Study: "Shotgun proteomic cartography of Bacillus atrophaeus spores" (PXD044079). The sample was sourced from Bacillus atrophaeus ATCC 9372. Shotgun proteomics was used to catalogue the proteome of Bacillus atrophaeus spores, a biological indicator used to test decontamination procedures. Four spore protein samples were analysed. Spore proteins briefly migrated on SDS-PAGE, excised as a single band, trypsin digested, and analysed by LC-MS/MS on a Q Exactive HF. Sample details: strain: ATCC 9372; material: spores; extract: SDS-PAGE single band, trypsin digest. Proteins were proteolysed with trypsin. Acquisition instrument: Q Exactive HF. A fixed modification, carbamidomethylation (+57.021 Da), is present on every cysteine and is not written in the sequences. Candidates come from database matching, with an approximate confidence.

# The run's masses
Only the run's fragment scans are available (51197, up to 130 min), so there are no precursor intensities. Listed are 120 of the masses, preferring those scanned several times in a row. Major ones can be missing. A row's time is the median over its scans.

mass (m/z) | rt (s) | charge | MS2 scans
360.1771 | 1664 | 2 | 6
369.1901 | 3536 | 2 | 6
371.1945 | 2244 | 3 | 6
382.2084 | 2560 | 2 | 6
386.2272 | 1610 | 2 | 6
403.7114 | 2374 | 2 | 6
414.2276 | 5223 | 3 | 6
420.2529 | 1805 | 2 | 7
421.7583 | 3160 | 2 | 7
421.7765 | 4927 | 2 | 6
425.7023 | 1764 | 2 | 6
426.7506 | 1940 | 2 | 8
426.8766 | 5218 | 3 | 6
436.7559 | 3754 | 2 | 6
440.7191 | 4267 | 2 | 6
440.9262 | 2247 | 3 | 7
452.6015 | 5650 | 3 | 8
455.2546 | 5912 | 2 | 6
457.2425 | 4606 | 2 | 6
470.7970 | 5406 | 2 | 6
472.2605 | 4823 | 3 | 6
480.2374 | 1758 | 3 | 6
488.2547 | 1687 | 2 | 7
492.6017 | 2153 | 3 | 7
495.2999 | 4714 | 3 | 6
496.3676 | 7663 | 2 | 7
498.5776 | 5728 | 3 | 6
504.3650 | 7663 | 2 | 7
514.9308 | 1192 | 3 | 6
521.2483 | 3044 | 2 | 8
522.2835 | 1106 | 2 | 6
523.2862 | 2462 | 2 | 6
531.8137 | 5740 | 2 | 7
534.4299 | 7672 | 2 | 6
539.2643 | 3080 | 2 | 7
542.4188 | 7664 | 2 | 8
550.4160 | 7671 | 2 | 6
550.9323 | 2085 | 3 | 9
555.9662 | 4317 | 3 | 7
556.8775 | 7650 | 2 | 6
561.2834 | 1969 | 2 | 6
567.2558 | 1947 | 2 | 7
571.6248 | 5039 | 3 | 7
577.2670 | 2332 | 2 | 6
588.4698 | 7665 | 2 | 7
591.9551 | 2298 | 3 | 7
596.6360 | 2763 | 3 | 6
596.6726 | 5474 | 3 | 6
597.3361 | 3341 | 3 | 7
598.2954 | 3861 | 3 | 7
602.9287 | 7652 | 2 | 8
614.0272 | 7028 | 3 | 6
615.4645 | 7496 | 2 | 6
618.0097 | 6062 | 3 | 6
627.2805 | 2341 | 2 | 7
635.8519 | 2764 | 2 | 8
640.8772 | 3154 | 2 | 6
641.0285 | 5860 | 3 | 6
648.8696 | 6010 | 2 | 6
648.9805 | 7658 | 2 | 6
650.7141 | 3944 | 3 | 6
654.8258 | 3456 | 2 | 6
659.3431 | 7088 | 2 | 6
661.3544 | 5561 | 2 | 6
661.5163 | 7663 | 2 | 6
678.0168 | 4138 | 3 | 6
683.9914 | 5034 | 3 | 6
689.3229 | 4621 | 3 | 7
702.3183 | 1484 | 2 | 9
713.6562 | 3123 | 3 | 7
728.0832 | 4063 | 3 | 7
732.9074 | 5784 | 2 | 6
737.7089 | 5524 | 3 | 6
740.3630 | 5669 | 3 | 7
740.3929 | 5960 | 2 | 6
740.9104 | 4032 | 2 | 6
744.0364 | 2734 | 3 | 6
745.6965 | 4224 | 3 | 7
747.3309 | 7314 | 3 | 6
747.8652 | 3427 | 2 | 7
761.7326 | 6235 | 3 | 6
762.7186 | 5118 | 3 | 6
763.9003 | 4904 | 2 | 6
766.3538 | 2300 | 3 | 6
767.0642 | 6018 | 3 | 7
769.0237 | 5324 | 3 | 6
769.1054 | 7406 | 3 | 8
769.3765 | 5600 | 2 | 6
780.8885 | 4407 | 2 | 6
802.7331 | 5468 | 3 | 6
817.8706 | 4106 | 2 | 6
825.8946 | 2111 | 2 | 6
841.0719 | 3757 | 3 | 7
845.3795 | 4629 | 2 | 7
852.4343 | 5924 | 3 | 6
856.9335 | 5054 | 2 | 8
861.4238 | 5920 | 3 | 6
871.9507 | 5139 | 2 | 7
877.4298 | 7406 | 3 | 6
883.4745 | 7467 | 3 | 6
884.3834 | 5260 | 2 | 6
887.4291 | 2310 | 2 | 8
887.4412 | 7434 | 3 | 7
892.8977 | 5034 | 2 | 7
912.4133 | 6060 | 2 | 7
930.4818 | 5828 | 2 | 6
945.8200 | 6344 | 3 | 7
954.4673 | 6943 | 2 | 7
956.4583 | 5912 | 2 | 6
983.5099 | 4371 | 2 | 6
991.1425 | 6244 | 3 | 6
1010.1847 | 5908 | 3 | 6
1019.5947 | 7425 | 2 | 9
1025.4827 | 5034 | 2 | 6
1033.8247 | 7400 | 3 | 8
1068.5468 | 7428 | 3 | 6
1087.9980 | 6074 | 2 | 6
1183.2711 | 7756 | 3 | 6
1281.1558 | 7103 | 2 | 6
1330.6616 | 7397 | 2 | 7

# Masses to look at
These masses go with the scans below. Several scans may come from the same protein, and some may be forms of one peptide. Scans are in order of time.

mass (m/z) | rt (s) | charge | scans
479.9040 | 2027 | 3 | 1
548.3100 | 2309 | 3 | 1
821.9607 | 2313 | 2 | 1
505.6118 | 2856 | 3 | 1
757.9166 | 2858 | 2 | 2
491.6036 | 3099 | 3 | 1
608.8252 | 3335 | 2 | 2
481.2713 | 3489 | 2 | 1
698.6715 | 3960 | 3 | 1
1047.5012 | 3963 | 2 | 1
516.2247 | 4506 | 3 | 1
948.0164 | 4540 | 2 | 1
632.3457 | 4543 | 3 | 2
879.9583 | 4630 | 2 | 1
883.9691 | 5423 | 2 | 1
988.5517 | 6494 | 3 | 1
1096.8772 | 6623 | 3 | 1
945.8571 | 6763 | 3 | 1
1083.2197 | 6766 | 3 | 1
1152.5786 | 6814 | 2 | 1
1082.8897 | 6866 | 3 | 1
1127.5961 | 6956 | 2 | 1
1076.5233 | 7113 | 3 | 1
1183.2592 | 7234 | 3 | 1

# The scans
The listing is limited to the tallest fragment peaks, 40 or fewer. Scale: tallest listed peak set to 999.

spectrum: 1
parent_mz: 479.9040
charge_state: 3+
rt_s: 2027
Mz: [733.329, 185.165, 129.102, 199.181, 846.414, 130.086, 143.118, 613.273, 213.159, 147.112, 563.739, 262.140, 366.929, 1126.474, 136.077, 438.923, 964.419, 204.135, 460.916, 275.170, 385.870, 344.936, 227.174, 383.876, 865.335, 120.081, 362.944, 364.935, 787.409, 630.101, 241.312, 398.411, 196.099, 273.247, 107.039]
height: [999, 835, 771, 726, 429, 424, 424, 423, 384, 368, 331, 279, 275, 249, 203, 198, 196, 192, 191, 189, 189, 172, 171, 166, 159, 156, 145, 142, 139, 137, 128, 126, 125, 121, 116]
What each peak is: 147.11 y1, 262.14 y2, 1126.47 y10, 563.74 y10^2, 613.27 y11^2, 213.16 b2, 129.10 y1-H2O, 130.09 y1-NH3, 185.17 a2, 136.08 imm(Y)
Candidate: VLVGGSYDRNDDK, probability 90%

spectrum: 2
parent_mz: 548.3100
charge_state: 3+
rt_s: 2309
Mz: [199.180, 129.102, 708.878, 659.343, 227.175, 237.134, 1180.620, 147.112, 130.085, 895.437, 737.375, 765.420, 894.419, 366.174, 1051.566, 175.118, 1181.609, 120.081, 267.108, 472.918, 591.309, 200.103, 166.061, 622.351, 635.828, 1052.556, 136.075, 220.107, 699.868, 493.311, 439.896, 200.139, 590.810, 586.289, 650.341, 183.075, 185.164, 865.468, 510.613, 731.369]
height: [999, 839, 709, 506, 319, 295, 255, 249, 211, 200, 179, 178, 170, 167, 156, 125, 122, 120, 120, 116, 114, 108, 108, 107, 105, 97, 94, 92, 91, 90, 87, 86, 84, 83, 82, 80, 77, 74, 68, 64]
What each peak is: 147.11 y1, 493.31 y4, 622.35 y5, 737.38 y6, 865.47 y7, 1051.57 y9, 1180.62 y10, 590.81 y10^2, 659.34 y11^2, 439.90 y11^3, 708.88 y12^2, 472.92 y12^3, 765.42 y13^2, 510.61 y13^3, 227.18 b2, 129.10 y1-H2O, 130.09 y1-NH3, 650.34 y11-H2O^2, 699.87 y12-H2O^2, 199.18 a2, 200.14 int(AK), 237.13 int(VH), 267.11 int(HE), 366.17 int(VHE), 120.08 imm(F), 591.31 y10^2 isotope
Candidate: LIVHESVKDEFAKK, probability 99%

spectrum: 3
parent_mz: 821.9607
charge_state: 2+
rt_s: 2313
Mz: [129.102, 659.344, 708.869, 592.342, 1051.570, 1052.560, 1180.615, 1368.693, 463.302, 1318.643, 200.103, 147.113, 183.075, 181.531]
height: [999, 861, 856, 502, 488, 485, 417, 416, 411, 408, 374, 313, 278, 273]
The same neutral mass as scan 2, at another charge and at about the same time. Shared peaks include scan 2's y1, y9, y10, y11^2 and y12^2.
What each peak is: 147.11 y1, 1051.57 y9, 1180.62 y10, 659.34 y11^2, 708.87 y12^2, 463.30 b4, 592.34 b5, 1368.69 b12, 129.10 y1-H2O
Candidate: LIVHESVKDEFAKK, probability 90%

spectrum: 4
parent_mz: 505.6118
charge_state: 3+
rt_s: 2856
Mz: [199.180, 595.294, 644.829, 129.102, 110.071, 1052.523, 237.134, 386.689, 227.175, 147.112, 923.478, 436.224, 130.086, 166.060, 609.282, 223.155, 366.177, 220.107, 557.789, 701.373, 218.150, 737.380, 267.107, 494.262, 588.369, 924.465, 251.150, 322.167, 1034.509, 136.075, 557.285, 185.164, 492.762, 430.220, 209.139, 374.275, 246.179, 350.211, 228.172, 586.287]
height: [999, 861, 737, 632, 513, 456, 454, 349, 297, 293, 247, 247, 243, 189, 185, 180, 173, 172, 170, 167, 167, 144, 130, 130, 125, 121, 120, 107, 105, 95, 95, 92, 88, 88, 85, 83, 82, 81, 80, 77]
Relative to scan 3, this peptide measures about 128.09 Da lighter. The peaks in common include scan 3's y1. Shifted by that mass, divided by the ion's charge: scan 3's y9 to 923.48 (y8 here), y10 to 1052.52 (y9 here), y11^2 to 595.29 (y10^2 here), y12^2 to 644.83 (y11^2 here).
What each peak is: 147.11 y1, 218.15 y2, 494.26 y4, 609.28 y5, 737.38 y6, 923.48 y8, 1052.52 y9, 595.29 y10^2, 644.83 y11^2, 430.22 y11^3, 701.37 y12^2, 227.18 b2, 129.10 y1-H2O, 130.09 y1-NH3, 1034.51 y9-H2O, 586.29 y10-H2O^2, 199.18 a2, 209.14 int(VH-CO), 228.17 int(VK), 237.13 int(VH), 267.11 int(HE), 366.18 int(VHE), 110.07 imm(H)
Candidate: LIVHESVKDEFAK, probability 99%

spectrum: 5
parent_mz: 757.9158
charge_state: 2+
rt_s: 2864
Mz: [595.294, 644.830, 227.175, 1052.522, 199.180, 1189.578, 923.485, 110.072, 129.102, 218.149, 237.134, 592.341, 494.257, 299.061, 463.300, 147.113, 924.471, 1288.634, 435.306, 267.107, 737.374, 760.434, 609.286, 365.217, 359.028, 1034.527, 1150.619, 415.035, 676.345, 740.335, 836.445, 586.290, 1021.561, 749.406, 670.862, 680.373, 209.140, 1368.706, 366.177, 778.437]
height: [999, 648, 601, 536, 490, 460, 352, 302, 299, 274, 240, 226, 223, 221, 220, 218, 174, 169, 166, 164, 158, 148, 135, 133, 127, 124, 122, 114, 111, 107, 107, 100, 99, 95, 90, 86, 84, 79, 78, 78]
The same neutral mass as scan 4, in a different charge state and at about the same time. Recurring here: scan 4's y2, y4, y5, y6, y8, y9, y10^2 and y11^2.
What each peak is: 147.11 y1, 218.15 y2, 365.22 y3, 494.26 y4, 609.29 y5, 737.37 y6, 836.45 y7, 923.49 y8, 1052.52 y9, 1189.58 y10, 595.29 y10^2, 1288.63 y11, 644.83 y11^2, 227.18 b2, 463.30 b4, 592.34 b5, 778.44 b7, 1021.56 b9, 1150.62 b10, 1368.71 b12, 129.10 y1-H2O, 1034.53 y9-H2O, 586.29 y10-H2O^2, 760.43 b7-H2O, 676.35 b12-NH3^2, 199.18 a2, 435.31 a4, 749.41 precursor-NH3^2, 209.14 int(VH-CO), 237.13 int(VH), 267.11 int(HE), 366.18 int(VHE), 110.07 imm(H)
Candidate: LIVHESVKDEFAK, probability 99%

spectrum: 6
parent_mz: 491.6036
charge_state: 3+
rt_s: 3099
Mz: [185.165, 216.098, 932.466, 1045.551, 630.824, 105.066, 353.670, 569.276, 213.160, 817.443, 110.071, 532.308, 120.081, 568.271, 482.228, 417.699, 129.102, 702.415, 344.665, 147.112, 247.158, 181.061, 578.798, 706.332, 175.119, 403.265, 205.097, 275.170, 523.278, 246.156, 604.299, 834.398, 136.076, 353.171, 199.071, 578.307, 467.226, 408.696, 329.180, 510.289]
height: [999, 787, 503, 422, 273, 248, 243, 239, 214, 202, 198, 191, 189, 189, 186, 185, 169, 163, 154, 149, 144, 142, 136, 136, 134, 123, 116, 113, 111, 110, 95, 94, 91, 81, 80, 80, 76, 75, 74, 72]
What each peak is: 147.11 y1, 275.17 y3, 403.27 y4, 532.31 y5, 702.42 y7, 817.44 y8, 932.47 y9, 1045.55 y10, 523.28 y10^2, 630.82 y12^2, 213.16 b2, 129.10 y1-H2O, 578.31 y11-H2O^2, 578.80 y11-NH3^2, 185.17 a2, 216.10 int(SQ), 329.18 int(SQI)
Candidate: IVSQIDDAVEKGAK, probability 99%

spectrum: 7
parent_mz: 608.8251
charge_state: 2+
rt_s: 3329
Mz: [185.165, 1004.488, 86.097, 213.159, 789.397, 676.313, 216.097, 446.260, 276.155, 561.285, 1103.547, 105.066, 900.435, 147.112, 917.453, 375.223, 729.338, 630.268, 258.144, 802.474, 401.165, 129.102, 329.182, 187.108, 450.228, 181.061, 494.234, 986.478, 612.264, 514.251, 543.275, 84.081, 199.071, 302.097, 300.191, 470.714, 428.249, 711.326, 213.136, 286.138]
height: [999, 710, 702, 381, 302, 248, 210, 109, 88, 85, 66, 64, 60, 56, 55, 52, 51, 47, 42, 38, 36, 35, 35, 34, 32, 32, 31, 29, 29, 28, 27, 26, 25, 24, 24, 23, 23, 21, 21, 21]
Compared with scan 6, this peptide measures about 256.15 Da lighter. Shared peaks include that scan's b2 and y1. Moved by the same mass: that scan's y5 to 276.16 (y2 here), y7 to 446.26 (y4 here), y8 to 561.29 (y5 here), y9 to 676.31 (y6 here), y10 to 789.40 (y7 here).
What each peak is: 147.11 y1, 276.16 y2, 375.22 y3, 446.26 y4, 561.29 y5, 676.31 y6, 789.40 y7, 917.45 y8, 1004.49 y9, 1103.55 y10, 213.16 b2, 300.19 b3, 428.25 b4, 129.10 y1-H2O, 258.14 y2-H2O, 543.28 y5-H2O, 900.44 y8-NH3, 450.23 y8-H2O^2, 986.48 y9-H2O, 494.23 y9-NH3^2, 185.17 a2, 187.11 int(VS), 216.10 int(SQ), 286.14 int(DAV), 302.10 int(DDA), 329.18 int(SQI), 401.17 int(DDAV), 84.08 imm(K-NH3), 86.10 imm(L/I)
Candidate: IVSQIDDAVEK, probability 99%

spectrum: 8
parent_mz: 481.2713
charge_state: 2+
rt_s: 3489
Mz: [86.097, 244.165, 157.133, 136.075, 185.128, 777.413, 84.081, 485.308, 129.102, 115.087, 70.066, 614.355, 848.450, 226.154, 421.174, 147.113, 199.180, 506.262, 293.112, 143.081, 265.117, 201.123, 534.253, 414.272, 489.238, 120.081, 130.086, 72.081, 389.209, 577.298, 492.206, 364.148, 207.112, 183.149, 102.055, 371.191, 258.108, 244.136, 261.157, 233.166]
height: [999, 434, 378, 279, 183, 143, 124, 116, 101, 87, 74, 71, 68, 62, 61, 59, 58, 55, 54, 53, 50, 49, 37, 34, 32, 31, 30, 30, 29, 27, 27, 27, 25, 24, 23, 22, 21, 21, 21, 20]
What each peak is: 147.11 y1, 244.17 y2, 414.27 y4, 485.31 y5, 614.36 y6, 777.41 y7, 389.21 y7^2, 848.45 y8, 185.13 b2, 129.10 y1-H2O, 130.09 y1-NH3, 226.15 y2-H2O, 157.13 a2, 258.11 int(EAG), 265.12 int(YE-CO), 293.11 int(YE), 364.15 int(AYE), 371.19 int(EAGI), 421.17 int(YEAG), 70.07 imm(P), 84.08 imm(K-NH3), 86.10 imm(L/I), 102.06 imm(E), 136.08 imm(Y)
Candidate: LAYEAGIPK, probability 99%

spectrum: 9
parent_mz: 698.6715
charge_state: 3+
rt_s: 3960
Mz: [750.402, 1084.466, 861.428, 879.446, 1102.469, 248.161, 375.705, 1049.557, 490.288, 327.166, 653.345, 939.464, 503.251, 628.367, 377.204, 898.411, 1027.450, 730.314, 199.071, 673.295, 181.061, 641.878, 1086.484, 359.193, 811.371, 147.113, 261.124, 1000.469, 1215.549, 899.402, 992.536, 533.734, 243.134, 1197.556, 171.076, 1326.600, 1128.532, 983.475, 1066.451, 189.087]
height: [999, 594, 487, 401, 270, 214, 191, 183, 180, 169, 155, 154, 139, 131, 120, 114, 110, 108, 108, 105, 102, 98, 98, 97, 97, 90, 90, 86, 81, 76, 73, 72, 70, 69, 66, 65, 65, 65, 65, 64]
What each peak is: 147.11 y1, 248.16 y2, 377.20 y3, 490.29 y4, 653.35 y5, 750.40 y6, 375.71 y6^2, 879.45 y7, 992.54 y8, 1049.56 y9, 861.43 y16^2, 939.46 y18^2, 1102.47 b12, 1215.55 b13, 359.19 y3-H2O, 199.07 b2-H2O, 811.37 b9-H2O, 898.41 b10-H2O, 1027.45 b11-H2O, 1084.47 b12-H2O, 1197.56 b13-H2O, 1326.60 b14-H2O, 189.09 a2, 243.13 int(IE), 261.12 int(PY), 503.25 int(IEPY)
Candidate: ESGVGREGGSEGIEPYLETK, probability 99%

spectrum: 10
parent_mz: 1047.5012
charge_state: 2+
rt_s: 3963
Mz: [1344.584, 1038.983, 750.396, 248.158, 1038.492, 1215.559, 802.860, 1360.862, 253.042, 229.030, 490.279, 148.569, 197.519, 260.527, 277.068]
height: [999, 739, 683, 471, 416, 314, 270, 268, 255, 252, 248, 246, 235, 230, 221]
The same neutral mass as scan 9, in a different charge state and at about the same time. The peaks in common include scan 9's b13, y2, y4 and y6.
What each peak is: 248.16 y2, 490.28 y4, 750.40 y6, 1215.56 b13, 1344.58 b14, 802.86 b16^2, 1038.49 precursor-H2O^2, 1038.98 precursor-NH3^2
Candidate: ESGVGREGGSEGIEPYLETK, probability 60% or other, probability 40%

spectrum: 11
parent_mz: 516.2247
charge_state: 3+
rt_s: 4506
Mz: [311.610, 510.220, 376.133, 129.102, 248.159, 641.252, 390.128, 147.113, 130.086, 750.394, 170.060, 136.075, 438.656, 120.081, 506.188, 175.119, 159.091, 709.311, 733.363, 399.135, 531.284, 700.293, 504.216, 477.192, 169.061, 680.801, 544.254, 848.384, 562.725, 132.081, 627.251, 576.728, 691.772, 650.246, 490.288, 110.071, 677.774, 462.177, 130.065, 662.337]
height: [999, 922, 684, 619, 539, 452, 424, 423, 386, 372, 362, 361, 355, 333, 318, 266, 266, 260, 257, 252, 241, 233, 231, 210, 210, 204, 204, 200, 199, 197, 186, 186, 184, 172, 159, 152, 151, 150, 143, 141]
Compared with scan 9, this peptide measures about 547.34 Da lighter. Shared peaks include that scan's y1, y2, y4 and y6.
What each peak is: 147.11 y1, 248.16 y2, 490.29 y4, 750.39 y6, 544.25 y9^2, 680.80 y12^2, 709.31 y13^2, 129.10 y1-H2O, 130.09 y1-NH3, 169.06 b2-H2O, 510.22 precursor-H2O^3, 136.08 imm(Y)
Candidate: EGGSEGIEPYLETK + a calcium ion in place of two protons (+37.947 Da) (site open), probability 90%

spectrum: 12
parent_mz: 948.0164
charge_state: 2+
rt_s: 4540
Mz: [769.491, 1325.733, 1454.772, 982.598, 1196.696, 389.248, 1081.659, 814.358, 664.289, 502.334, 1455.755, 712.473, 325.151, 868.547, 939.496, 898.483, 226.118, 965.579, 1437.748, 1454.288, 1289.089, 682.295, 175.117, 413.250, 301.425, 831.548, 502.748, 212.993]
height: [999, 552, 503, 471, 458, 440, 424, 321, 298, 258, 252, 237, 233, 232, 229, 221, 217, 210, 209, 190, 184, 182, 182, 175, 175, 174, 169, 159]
What each peak is: 389.25 y3, 502.33 y4, 712.47 y6, 769.49 y7, 868.55 y8, 982.60 y9, 1081.66 y10, 1196.70 y11, 1325.73 y12, 1454.77 y13, 898.48 y17^2, 814.36 b8, 965.58 y9-NH3, 1437.75 y13-NH3, 682.30 b7-NH3, 939.50 precursor-NH3^2
Candidate: VGNGLEEDVNVGPIINKK, probability 99%

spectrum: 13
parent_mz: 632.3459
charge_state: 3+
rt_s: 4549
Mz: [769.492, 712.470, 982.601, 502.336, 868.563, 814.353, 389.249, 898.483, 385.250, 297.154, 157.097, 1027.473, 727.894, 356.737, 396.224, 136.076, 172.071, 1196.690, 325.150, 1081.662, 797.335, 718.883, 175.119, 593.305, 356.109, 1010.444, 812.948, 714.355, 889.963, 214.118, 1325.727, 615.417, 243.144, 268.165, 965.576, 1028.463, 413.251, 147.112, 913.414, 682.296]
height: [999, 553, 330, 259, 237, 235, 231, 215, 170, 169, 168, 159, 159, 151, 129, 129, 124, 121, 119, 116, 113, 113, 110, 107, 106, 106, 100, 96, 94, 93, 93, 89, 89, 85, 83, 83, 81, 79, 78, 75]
The same neutral mass as scan 12, at another charge and at about the same time. The peaks in common include that scan's y6, y7, y8, y9, y10, y11, y12 and y17^2.
What each peak is: 147.11 y1, 389.25 y3, 502.34 y4, 615.42 y5, 712.47 y6, 356.74 y6^2, 769.49 y7, 385.25 y7^2, 868.56 y8, 982.60 y9, 1081.66 y10, 1196.69 y11, 1325.73 y12, 727.89 y13^2, 812.95 y15^2, 898.48 y17^2, 157.10 b2, 814.35 b8, 913.41 b9, 1027.47 b10, 965.58 y9-NH3, 718.88 y13-H2O^2, 889.96 y17-NH3^2, 682.30 b7-NH3, 797.34 b8-NH3, 1010.44 b10-NH3, 243.14 a3, 172.07 int(GN), 214.12 int(VN), 268.17 int(GPI)
Candidate: VGNGLEEDVNVGPIINKK, probability 99%

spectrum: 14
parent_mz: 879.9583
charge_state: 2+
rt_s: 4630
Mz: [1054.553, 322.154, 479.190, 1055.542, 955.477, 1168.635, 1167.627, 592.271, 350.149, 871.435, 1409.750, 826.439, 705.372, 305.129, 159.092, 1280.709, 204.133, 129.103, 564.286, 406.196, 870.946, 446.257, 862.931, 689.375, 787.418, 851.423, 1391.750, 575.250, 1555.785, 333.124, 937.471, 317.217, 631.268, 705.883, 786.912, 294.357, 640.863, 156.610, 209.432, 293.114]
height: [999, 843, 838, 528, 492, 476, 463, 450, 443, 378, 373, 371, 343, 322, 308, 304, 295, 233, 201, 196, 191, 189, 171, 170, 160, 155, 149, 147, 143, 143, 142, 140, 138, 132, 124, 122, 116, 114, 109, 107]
What each peak is: 204.13 y2, 317.22 y3, 446.26 y4, 689.38 y6, 826.44 y7, 955.48 y8, 1054.55 y9, 1167.63 y10, 1280.71 y11, 640.86 y11^2, 1409.75 y12, 786.91 y13^2, 350.15 b2, 479.19 b3, 592.27 b4, 705.37 b5, 1555.79 b12, 129.10 y1-H2O, 937.47 y8-H2O, 1391.75 y12-H2O, 322.15 a2, 870.95 precursor-H2O^2, 871.44 precursor-NH3^2, 293.11 int(YE), 406.20 int(YEL), 159.09 imm(W), 787.42 y13^2 isotope, 1168.64 y10 isotope
Candidate: WYELIVEHKDELGK, probability 99%

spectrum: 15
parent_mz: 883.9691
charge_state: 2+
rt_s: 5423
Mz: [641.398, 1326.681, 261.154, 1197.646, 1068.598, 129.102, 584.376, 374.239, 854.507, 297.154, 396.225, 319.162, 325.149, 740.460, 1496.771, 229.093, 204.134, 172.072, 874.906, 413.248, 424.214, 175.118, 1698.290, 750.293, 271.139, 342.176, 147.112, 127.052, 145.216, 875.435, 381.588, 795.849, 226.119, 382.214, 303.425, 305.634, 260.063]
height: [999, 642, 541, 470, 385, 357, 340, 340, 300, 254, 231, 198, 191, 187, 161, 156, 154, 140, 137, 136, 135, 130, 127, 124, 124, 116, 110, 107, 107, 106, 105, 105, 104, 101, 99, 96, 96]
Compared with scan 13, the neutral mass is about 128.09 Da lighter. Shared peaks include scan 13's y1. Shifted by that mass: scan 13's y3 to 261.15 (y2 here), y4 to 374.24 (y3 here), y6 to 584.38 (y5 here), y7 to 641.40 (y6 here), y8 to 740.46 (y7 here).
What each peak is: 147.11 y1, 261.15 y2, 374.24 y3, 584.38 y5, 641.40 y6, 740.46 y7, 854.51 y8, 1068.60 y10, 1197.65 y11, 1326.68 y12, 1496.77 y14, 271.14 b3, 424.21 b5-NH3, 129.10 a2, 172.07 int(GN), 229.09 int(GNG), 342.18 int(GNGL)
Candidate: VGNGLEEDVNVGPIINK, probability 99%

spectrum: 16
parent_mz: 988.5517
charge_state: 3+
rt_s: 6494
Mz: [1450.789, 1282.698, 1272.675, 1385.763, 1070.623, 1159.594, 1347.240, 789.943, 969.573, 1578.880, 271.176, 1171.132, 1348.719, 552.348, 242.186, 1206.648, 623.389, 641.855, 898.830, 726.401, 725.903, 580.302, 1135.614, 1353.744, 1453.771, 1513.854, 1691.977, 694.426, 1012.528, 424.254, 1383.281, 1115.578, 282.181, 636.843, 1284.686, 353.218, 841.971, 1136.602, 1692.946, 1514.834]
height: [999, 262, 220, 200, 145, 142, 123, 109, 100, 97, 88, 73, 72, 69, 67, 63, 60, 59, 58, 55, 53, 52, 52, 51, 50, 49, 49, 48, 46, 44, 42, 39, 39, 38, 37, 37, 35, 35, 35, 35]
What each peak is: 969.57 y9, 1070.62 y10, 1282.70 y12, 641.86 y12^2, 1353.74 y13, 1450.79 y14, 725.90 y14^2, 1578.88 y15, 789.94 y15^2, 1691.98 y16, 1135.61 y21^2, 1171.13 y22^2, 1206.65 y23^2, 1347.24 y26^2, 271.18 b3, 552.35 b6, 623.39 b7, 694.43 b8, 1012.53 b11, 1159.59 b12, 580.30 b12^2, 1272.68 b13, 636.84 b13^2, 1385.76 b14, 1513.85 b15, 242.19 int(IK), 282.18 int(PAL), 353.22 int(APAL), 424.25 int(PALAA), 726.40 y14^2 isotope
Candidate: KAAPALAAGCTFIIKPAPDTPLSALELAR, probability 90%

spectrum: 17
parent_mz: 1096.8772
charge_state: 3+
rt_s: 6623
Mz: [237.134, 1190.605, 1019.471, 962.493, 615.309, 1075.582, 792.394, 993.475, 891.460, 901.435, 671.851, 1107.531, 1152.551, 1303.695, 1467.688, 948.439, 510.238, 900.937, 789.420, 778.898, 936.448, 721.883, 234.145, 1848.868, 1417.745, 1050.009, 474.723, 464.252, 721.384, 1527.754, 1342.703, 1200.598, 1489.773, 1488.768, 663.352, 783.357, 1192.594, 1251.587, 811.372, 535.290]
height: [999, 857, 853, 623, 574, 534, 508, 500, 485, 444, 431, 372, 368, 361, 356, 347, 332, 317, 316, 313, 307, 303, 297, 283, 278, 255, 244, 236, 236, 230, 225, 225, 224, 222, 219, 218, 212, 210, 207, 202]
What each peak is: 234.15 y2, 464.25 y4, 535.29 y5, 663.35 y6, 792.39 y7, 891.46 y8, 962.49 y9, 1075.58 y10, 1190.61 y11, 1303.70 y12, 1417.75 y13, 1488.77 y14, 237.13 b2, 811.37 b8, 948.44 b9, 474.72 b9^2, 1019.47 b10, 510.24 b10^2, 615.31 b12^2, 1342.70 b13, 671.85 b13^2, 721.38 b14^2, 778.90 b15^2, 900.94 b17^2, 936.45 b18^2, 993.48 b19^2, 1050.01 b20^2, 1107.53 b21^2, 721.88 b14^2 isotope, 901.44 b17^2 isotope, 1489.77 y14 isotope
Candidate: HVSMELGGHAPLIVDEDANLDLAVEQAMVSK, probability 99%

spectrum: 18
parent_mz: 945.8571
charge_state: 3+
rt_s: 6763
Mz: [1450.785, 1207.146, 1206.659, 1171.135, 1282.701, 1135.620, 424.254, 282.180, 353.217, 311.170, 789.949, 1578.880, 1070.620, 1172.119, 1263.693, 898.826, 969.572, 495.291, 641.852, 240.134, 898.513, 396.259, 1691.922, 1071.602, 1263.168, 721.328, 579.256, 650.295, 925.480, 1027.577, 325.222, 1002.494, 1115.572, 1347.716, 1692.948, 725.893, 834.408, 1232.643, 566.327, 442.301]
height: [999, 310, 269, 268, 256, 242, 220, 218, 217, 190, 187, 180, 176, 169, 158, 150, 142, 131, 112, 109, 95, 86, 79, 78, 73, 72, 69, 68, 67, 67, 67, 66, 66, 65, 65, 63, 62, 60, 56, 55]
Against scan 16, the neutral mass is about 128.08 Da lighter. The peaks in common include scan 16's y12^2, y14, y14^2, y15, y15^2, y21^2, y22^2 and y23^2. Shifted by that mass: scan 16's b6 to 424.25 (b5 here).
What each peak is: 969.57 y9, 1070.62 y10, 1282.70 y12, 641.85 y12^2, 1450.79 y14, 725.89 y14^2, 1578.88 y15, 789.95 y15^2, 1135.62 y21^2, 1171.14 y22^2, 1206.66 y23^2, 240.13 b3, 311.17 b4, 424.25 b5, 495.29 b6, 566.33 b7, 925.48 b19-NH3^2, 396.26 a5, 282.18 int(PAL), 353.22 int(APAL)
Candidate: AAPALAAGCTFIIKPAPDTPLSALELAR, probability 90%

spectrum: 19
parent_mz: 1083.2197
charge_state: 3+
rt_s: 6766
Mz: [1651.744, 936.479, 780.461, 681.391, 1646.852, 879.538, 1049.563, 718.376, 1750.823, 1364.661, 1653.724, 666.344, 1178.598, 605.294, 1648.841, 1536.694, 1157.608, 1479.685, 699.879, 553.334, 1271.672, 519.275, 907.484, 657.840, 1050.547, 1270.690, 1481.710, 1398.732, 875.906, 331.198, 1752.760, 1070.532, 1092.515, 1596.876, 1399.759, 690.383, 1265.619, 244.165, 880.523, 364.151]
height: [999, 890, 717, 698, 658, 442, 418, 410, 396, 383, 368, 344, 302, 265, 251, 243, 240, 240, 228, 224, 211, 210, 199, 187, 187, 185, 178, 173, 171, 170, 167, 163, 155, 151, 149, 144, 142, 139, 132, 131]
What each peak is: 244.17 y2, 331.20 y3, 519.28 y5, 666.34 y6, 936.48 y9, 1049.56 y10, 1178.60 y11, 1364.66 y13, 1479.69 y14, 1536.69 y15, 1651.74 y16, 1750.82 y17, 875.91 y17^2, 1265.62 y24^2, 605.29 b6, 718.38 b7, 1157.61 b11, 1270.69 b12, 699.88 b13^2, 1596.88 b15, 690.38 a7, 364.15 int(AYE), 553.33 int(PKDVL), 681.39 int(PKDVLQ)
Candidate: LAYEAGIPKDVLQVVN[Deamidated]GDGEEIGNVFTSSPK, probability 98%

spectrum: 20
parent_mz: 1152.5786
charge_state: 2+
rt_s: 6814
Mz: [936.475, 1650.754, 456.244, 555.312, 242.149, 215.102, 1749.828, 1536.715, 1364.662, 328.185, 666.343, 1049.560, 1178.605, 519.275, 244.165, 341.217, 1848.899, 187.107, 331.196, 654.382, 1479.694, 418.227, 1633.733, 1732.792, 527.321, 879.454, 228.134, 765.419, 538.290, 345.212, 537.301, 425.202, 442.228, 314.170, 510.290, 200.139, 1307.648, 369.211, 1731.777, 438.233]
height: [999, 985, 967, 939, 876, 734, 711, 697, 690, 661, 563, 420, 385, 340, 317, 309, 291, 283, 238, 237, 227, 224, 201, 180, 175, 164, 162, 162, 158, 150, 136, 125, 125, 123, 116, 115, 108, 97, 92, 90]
Against scan 19, the neutral mass is about 943.49 Da lighter. Shared peaks include scan 19's y5, y6, y9, y10, y11, y13, y14 and y15.
What each peak is: 244.17 y2, 331.20 y3, 418.23 y4, 519.28 y5, 666.34 y6, 879.45 y8, 936.48 y9, 1049.56 y10, 1178.61 y11, 1307.65 y12, 1364.66 y13, 1479.69 y14, 1536.72 y15, 1650.75 y16, 1749.83 y17, 1848.90 y18, 215.10 b2, 328.19 b3, 456.24 b4, 555.31 b5, 654.38 b6, 314.17 y3-NH3, 1633.73 y16-NH3, 1732.79 y17-NH3, 438.23 b4-H2O, 537.30 b5-H2O, 538.29 b5-NH3, 187.11 a2, 527.32 a5, 200.14 int(QV-CO), 228.13 int(QV), 242.15 int(LQ), 341.22 int(VLQ)
Candidate: DVLQVVNGDGEEIGNVFTSSPK, probability 90%

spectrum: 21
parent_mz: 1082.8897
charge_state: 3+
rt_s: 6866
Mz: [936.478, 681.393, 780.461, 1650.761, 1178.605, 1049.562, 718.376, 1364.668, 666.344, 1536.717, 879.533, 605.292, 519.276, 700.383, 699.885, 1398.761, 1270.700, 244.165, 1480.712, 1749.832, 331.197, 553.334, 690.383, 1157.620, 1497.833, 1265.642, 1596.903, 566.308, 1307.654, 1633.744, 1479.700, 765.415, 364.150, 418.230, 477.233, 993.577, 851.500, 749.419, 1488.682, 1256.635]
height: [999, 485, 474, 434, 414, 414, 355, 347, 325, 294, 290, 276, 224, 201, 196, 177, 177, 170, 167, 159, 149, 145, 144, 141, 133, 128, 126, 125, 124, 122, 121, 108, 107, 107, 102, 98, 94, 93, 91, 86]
Relative to scan 19, the neutral mass is about 0.99 Da lighter. Recurring here: that scan's y5, y6, y9, y10, y11, y13, y14 and y15. Shifted by that mass: that scan's y16 to 1650.76, y17 to 1749.83.
What each peak is: 244.17 y2, 331.20 y3, 418.23 y4, 519.28 y5, 666.34 y6, 765.42 y7, 936.48 y9, 1049.56 y10, 1178.61 y11, 1307.65 y12, 1364.67 y13, 1479.70 y14, 1536.72 y15, 1650.76 y16, 1749.83 y17, 477.23 b4, 605.29 b6, 718.38 b7, 1157.62 b11, 1270.70 b12, 1398.76 b13, 699.89 b13^2, 1497.83 b14, 749.42 b14^2, 1596.90 b15, 1633.74 y16-NH3, 1256.64 y24-NH3^2, 690.38 a7, 364.15 int(AYE), 553.33 int(PKDVL), 681.39 int(PKDVLQ), 700.38 b13^2 isotope, 1480.71 y14 isotope
Candidate: LAYEAGIPKDVLQVVNGDGEEIGNVFTSSPK, probability 99%

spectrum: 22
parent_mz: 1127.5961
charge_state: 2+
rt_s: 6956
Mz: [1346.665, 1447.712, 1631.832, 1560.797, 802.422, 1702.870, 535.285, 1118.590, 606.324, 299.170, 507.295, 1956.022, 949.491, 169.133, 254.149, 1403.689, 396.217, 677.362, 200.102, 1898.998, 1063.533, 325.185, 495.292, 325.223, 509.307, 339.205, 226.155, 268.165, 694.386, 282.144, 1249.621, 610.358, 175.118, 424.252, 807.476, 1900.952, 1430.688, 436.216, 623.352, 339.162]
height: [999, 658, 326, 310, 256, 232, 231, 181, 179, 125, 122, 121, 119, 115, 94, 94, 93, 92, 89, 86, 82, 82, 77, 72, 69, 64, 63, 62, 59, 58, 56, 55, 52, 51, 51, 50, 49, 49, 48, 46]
What each peak is: 175.12 y1, 802.42 y7, 949.49 y8, 1063.53 y9, 1249.62 y10, 1346.67 y11, 1447.71 y12, 1560.80 y13, 1631.83 y14, 1702.87 y15, 1899.00 y17, 1956.02 y18, 200.10 b2, 299.17 b3, 623.35 b7, 694.39 b8, 807.48 b9, 1430.69 y12-NH3, 282.14 b3-NH3, 339.16 b4-NH3, 436.22 b5-NH3, 535.29 b6-NH3, 606.32 b7-NH3, 677.36 b8-NH3, 1118.59 precursor-H2O^2, 254.15 int(VGP), 268.17 int(PVA), 325.19 int(AVGP)
Candidate: QAVGPVAAITPWNFPNAMITR, probability 99%

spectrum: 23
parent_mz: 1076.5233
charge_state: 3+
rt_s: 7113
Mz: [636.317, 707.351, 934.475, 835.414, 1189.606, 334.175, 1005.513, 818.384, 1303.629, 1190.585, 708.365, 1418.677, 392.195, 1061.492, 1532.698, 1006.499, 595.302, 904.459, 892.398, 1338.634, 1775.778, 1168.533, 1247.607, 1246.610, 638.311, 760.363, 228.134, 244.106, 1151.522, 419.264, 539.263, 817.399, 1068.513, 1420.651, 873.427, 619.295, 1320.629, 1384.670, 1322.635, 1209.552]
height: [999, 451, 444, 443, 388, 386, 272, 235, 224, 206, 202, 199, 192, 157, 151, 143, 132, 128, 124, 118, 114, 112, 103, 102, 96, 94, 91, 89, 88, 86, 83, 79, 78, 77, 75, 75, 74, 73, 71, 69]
What each peak is: 392.20 y4, 539.26 y5, 636.32 y6, 707.35 y7, 835.41 y8, 934.48 y9, 1005.51 y10, 1189.61 y12, 595.30 y12^2, 1246.61 y13, 1303.63 y14, 1418.68 y15, 1532.70 y16, 334.18 b3, 1168.53 b10, 1338.63 b12, 619.30 y6-NH3, 818.38 y8-NH3, 760.36 b7-NH3, 873.43 b8-NH3, 1151.52 b10-NH3, 1320.63 b12-H2O, 228.13 int(NL), 244.11 int(GW), 1247.61 y13 isotope
Candidate: GIYISENLDYGIIGWNDGGPSAVQAPFGGMK as its M+1 isotope, probability 98%

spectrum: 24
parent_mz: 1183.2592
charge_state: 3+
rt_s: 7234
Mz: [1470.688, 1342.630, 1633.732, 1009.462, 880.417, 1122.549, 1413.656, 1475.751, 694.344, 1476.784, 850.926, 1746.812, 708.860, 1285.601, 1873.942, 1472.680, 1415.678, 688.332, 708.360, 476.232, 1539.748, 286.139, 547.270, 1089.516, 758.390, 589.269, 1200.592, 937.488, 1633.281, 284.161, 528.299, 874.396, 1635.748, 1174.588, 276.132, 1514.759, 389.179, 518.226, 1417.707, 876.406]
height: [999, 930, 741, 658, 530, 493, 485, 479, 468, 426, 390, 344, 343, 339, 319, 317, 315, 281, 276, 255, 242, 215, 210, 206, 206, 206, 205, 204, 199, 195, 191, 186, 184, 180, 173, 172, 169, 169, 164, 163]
What each peak is: 476.23 y4, 547.27 y5, 694.34 y6, 880.42 y7, 1009.46 y8, 1122.55 y9, 1285.60 y10, 1342.63 y11, 1413.66 y12, 1470.69 y13, 1633.73 y14, 1746.81 y15, 528.30 b5, 708.36 b13^2, 1514.76 b14, 850.93 b16^2, 1415.68 y25-NH3^2, 1417.71 b26-H2O^2, 286.14 int(VGE), 389.18 int(PYQ), 518.23 int(PYQE), 688.33 int(PYQEAV), 708.86 b13^2 isotope
Candidate: LITAENGKPYQEAVGEVLYGAGYIEWFAEEAK as its M+2 isotope, probability 99%

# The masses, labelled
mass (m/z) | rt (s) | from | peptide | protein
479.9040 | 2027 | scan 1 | VLVGGSYDRNDDK | Aldehyde dehydrogenase (A0ABN3ZJD4)
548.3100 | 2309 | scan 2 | LIVHESVKDEFAKK | Aldehyde dehydrogenase (A0ABN3ZJD4)
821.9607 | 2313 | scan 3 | LIVHESVKDEFAKK | Aldehyde dehydrogenase (A0ABN3ZJD4)
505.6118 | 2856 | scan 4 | LIVHESVKDEFAK | Aldehyde dehydrogenase (A0ABN3ZJD4)
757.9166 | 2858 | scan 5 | LIVHESVKDEFAK | Aldehyde dehydrogenase (A0ABN3ZJD4)
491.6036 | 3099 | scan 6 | IVSQIDDAVEKGAK | Aldehyde dehydrogenase (A0ABN3ZJD4)
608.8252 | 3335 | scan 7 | IVSQIDDAVEK | Aldehyde dehydrogenase (A0ABN3ZJD4)
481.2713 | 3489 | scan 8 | LAYEAGIPK | Aldehyde dehydrogenase (A0ABN3ZJD4)
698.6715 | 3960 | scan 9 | ESGVGREGGSEGIEPYLETK | Aldehyde dehydrogenase (A0ABN3ZJD4)
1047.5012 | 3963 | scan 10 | ESGVGREGGSEGIEPYLETK (uncertain) | Aldehyde dehydrogenase (A0ABN3ZJD4), if the peptide is right
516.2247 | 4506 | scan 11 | EGGSEGIEPYLETK, carrying a calcium ion in place of two protons (+37.947 Da) at an undetermined site | Aldehyde dehydrogenase (A0ABN3ZJD4)
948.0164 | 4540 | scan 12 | VGNGLEEDVNVGPIINKK | Aldehyde dehydrogenase (A0ABN3ZJD4)
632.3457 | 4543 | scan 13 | VGNGLEEDVNVGPIINKK | Aldehyde dehydrogenase (A0ABN3ZJD4)
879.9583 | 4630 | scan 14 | WYELIVEHKDELGK | Aldehyde dehydrogenase (A0ABN3ZJD4)
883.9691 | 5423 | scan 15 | VGNGLEEDVNVGPIINK | Aldehyde dehydrogenase (A0ABN3ZJD4)
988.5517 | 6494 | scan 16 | KAAPALAAGCTFIIKPAPDTPLSALELAR | Aldehyde dehydrogenase (A0ABN3ZJD4)
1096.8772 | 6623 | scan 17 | HVSMELGGHAPLIVDEDANLDLAVEQAMVSK | Aldehyde dehydrogenase (A0ABN3ZJD4)
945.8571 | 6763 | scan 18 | AAPALAAGCTFIIKPAPDTPLSALELAR | Aldehyde dehydrogenase (A0ABN3ZJD4)
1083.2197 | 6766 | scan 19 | LAYEAGIPKDVLQVVN[Deamidated]GDGEEIGNVFTSSPK | Aldehyde dehydrogenase (A0ABN3ZJD4)
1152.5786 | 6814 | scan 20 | DVLQVVNGDGEEIGNVFTSSPK | Aldehyde dehydrogenase (A0ABN3ZJD4)
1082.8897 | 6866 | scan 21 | LAYEAGIPKDVLQVVNGDGEEIGNVFTSSPK | Aldehyde dehydrogenase (A0ABN3ZJD4)
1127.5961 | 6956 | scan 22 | QAVGPVAAITPWNFPNAMITR | Aldehyde dehydrogenase (A0ABN3ZJD4)
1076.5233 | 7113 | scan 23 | GIYISENLDYGIIGWNDGGPSAVQAPFGGMK as its M+1 isotope | Aldehyde dehydrogenase (A0ABN3ZJD4)
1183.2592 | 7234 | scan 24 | LITAENGKPYQEAVGEVLYGAGYIEWFAEEAK as its M+2 isotope | Aldehyde dehydrogenase (A0ABN3ZJD4)

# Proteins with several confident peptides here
- Scans 1, 2, 3, 4, 5, 6, 7, 8, 9, 11, 12, 13, 14, 15, 16, 17, 18, 19, 20, 21, 22, 23 and 24: 19 peptides of Aldehyde dehydrogenase (BATR1942_20665, A0ABN3ZJD4). These scans cover residues 56-101, 122-202, 228-258, 272-285, 295-312, 317-343 and 406-456 of its 462 residues. Scan 10 may belong here too.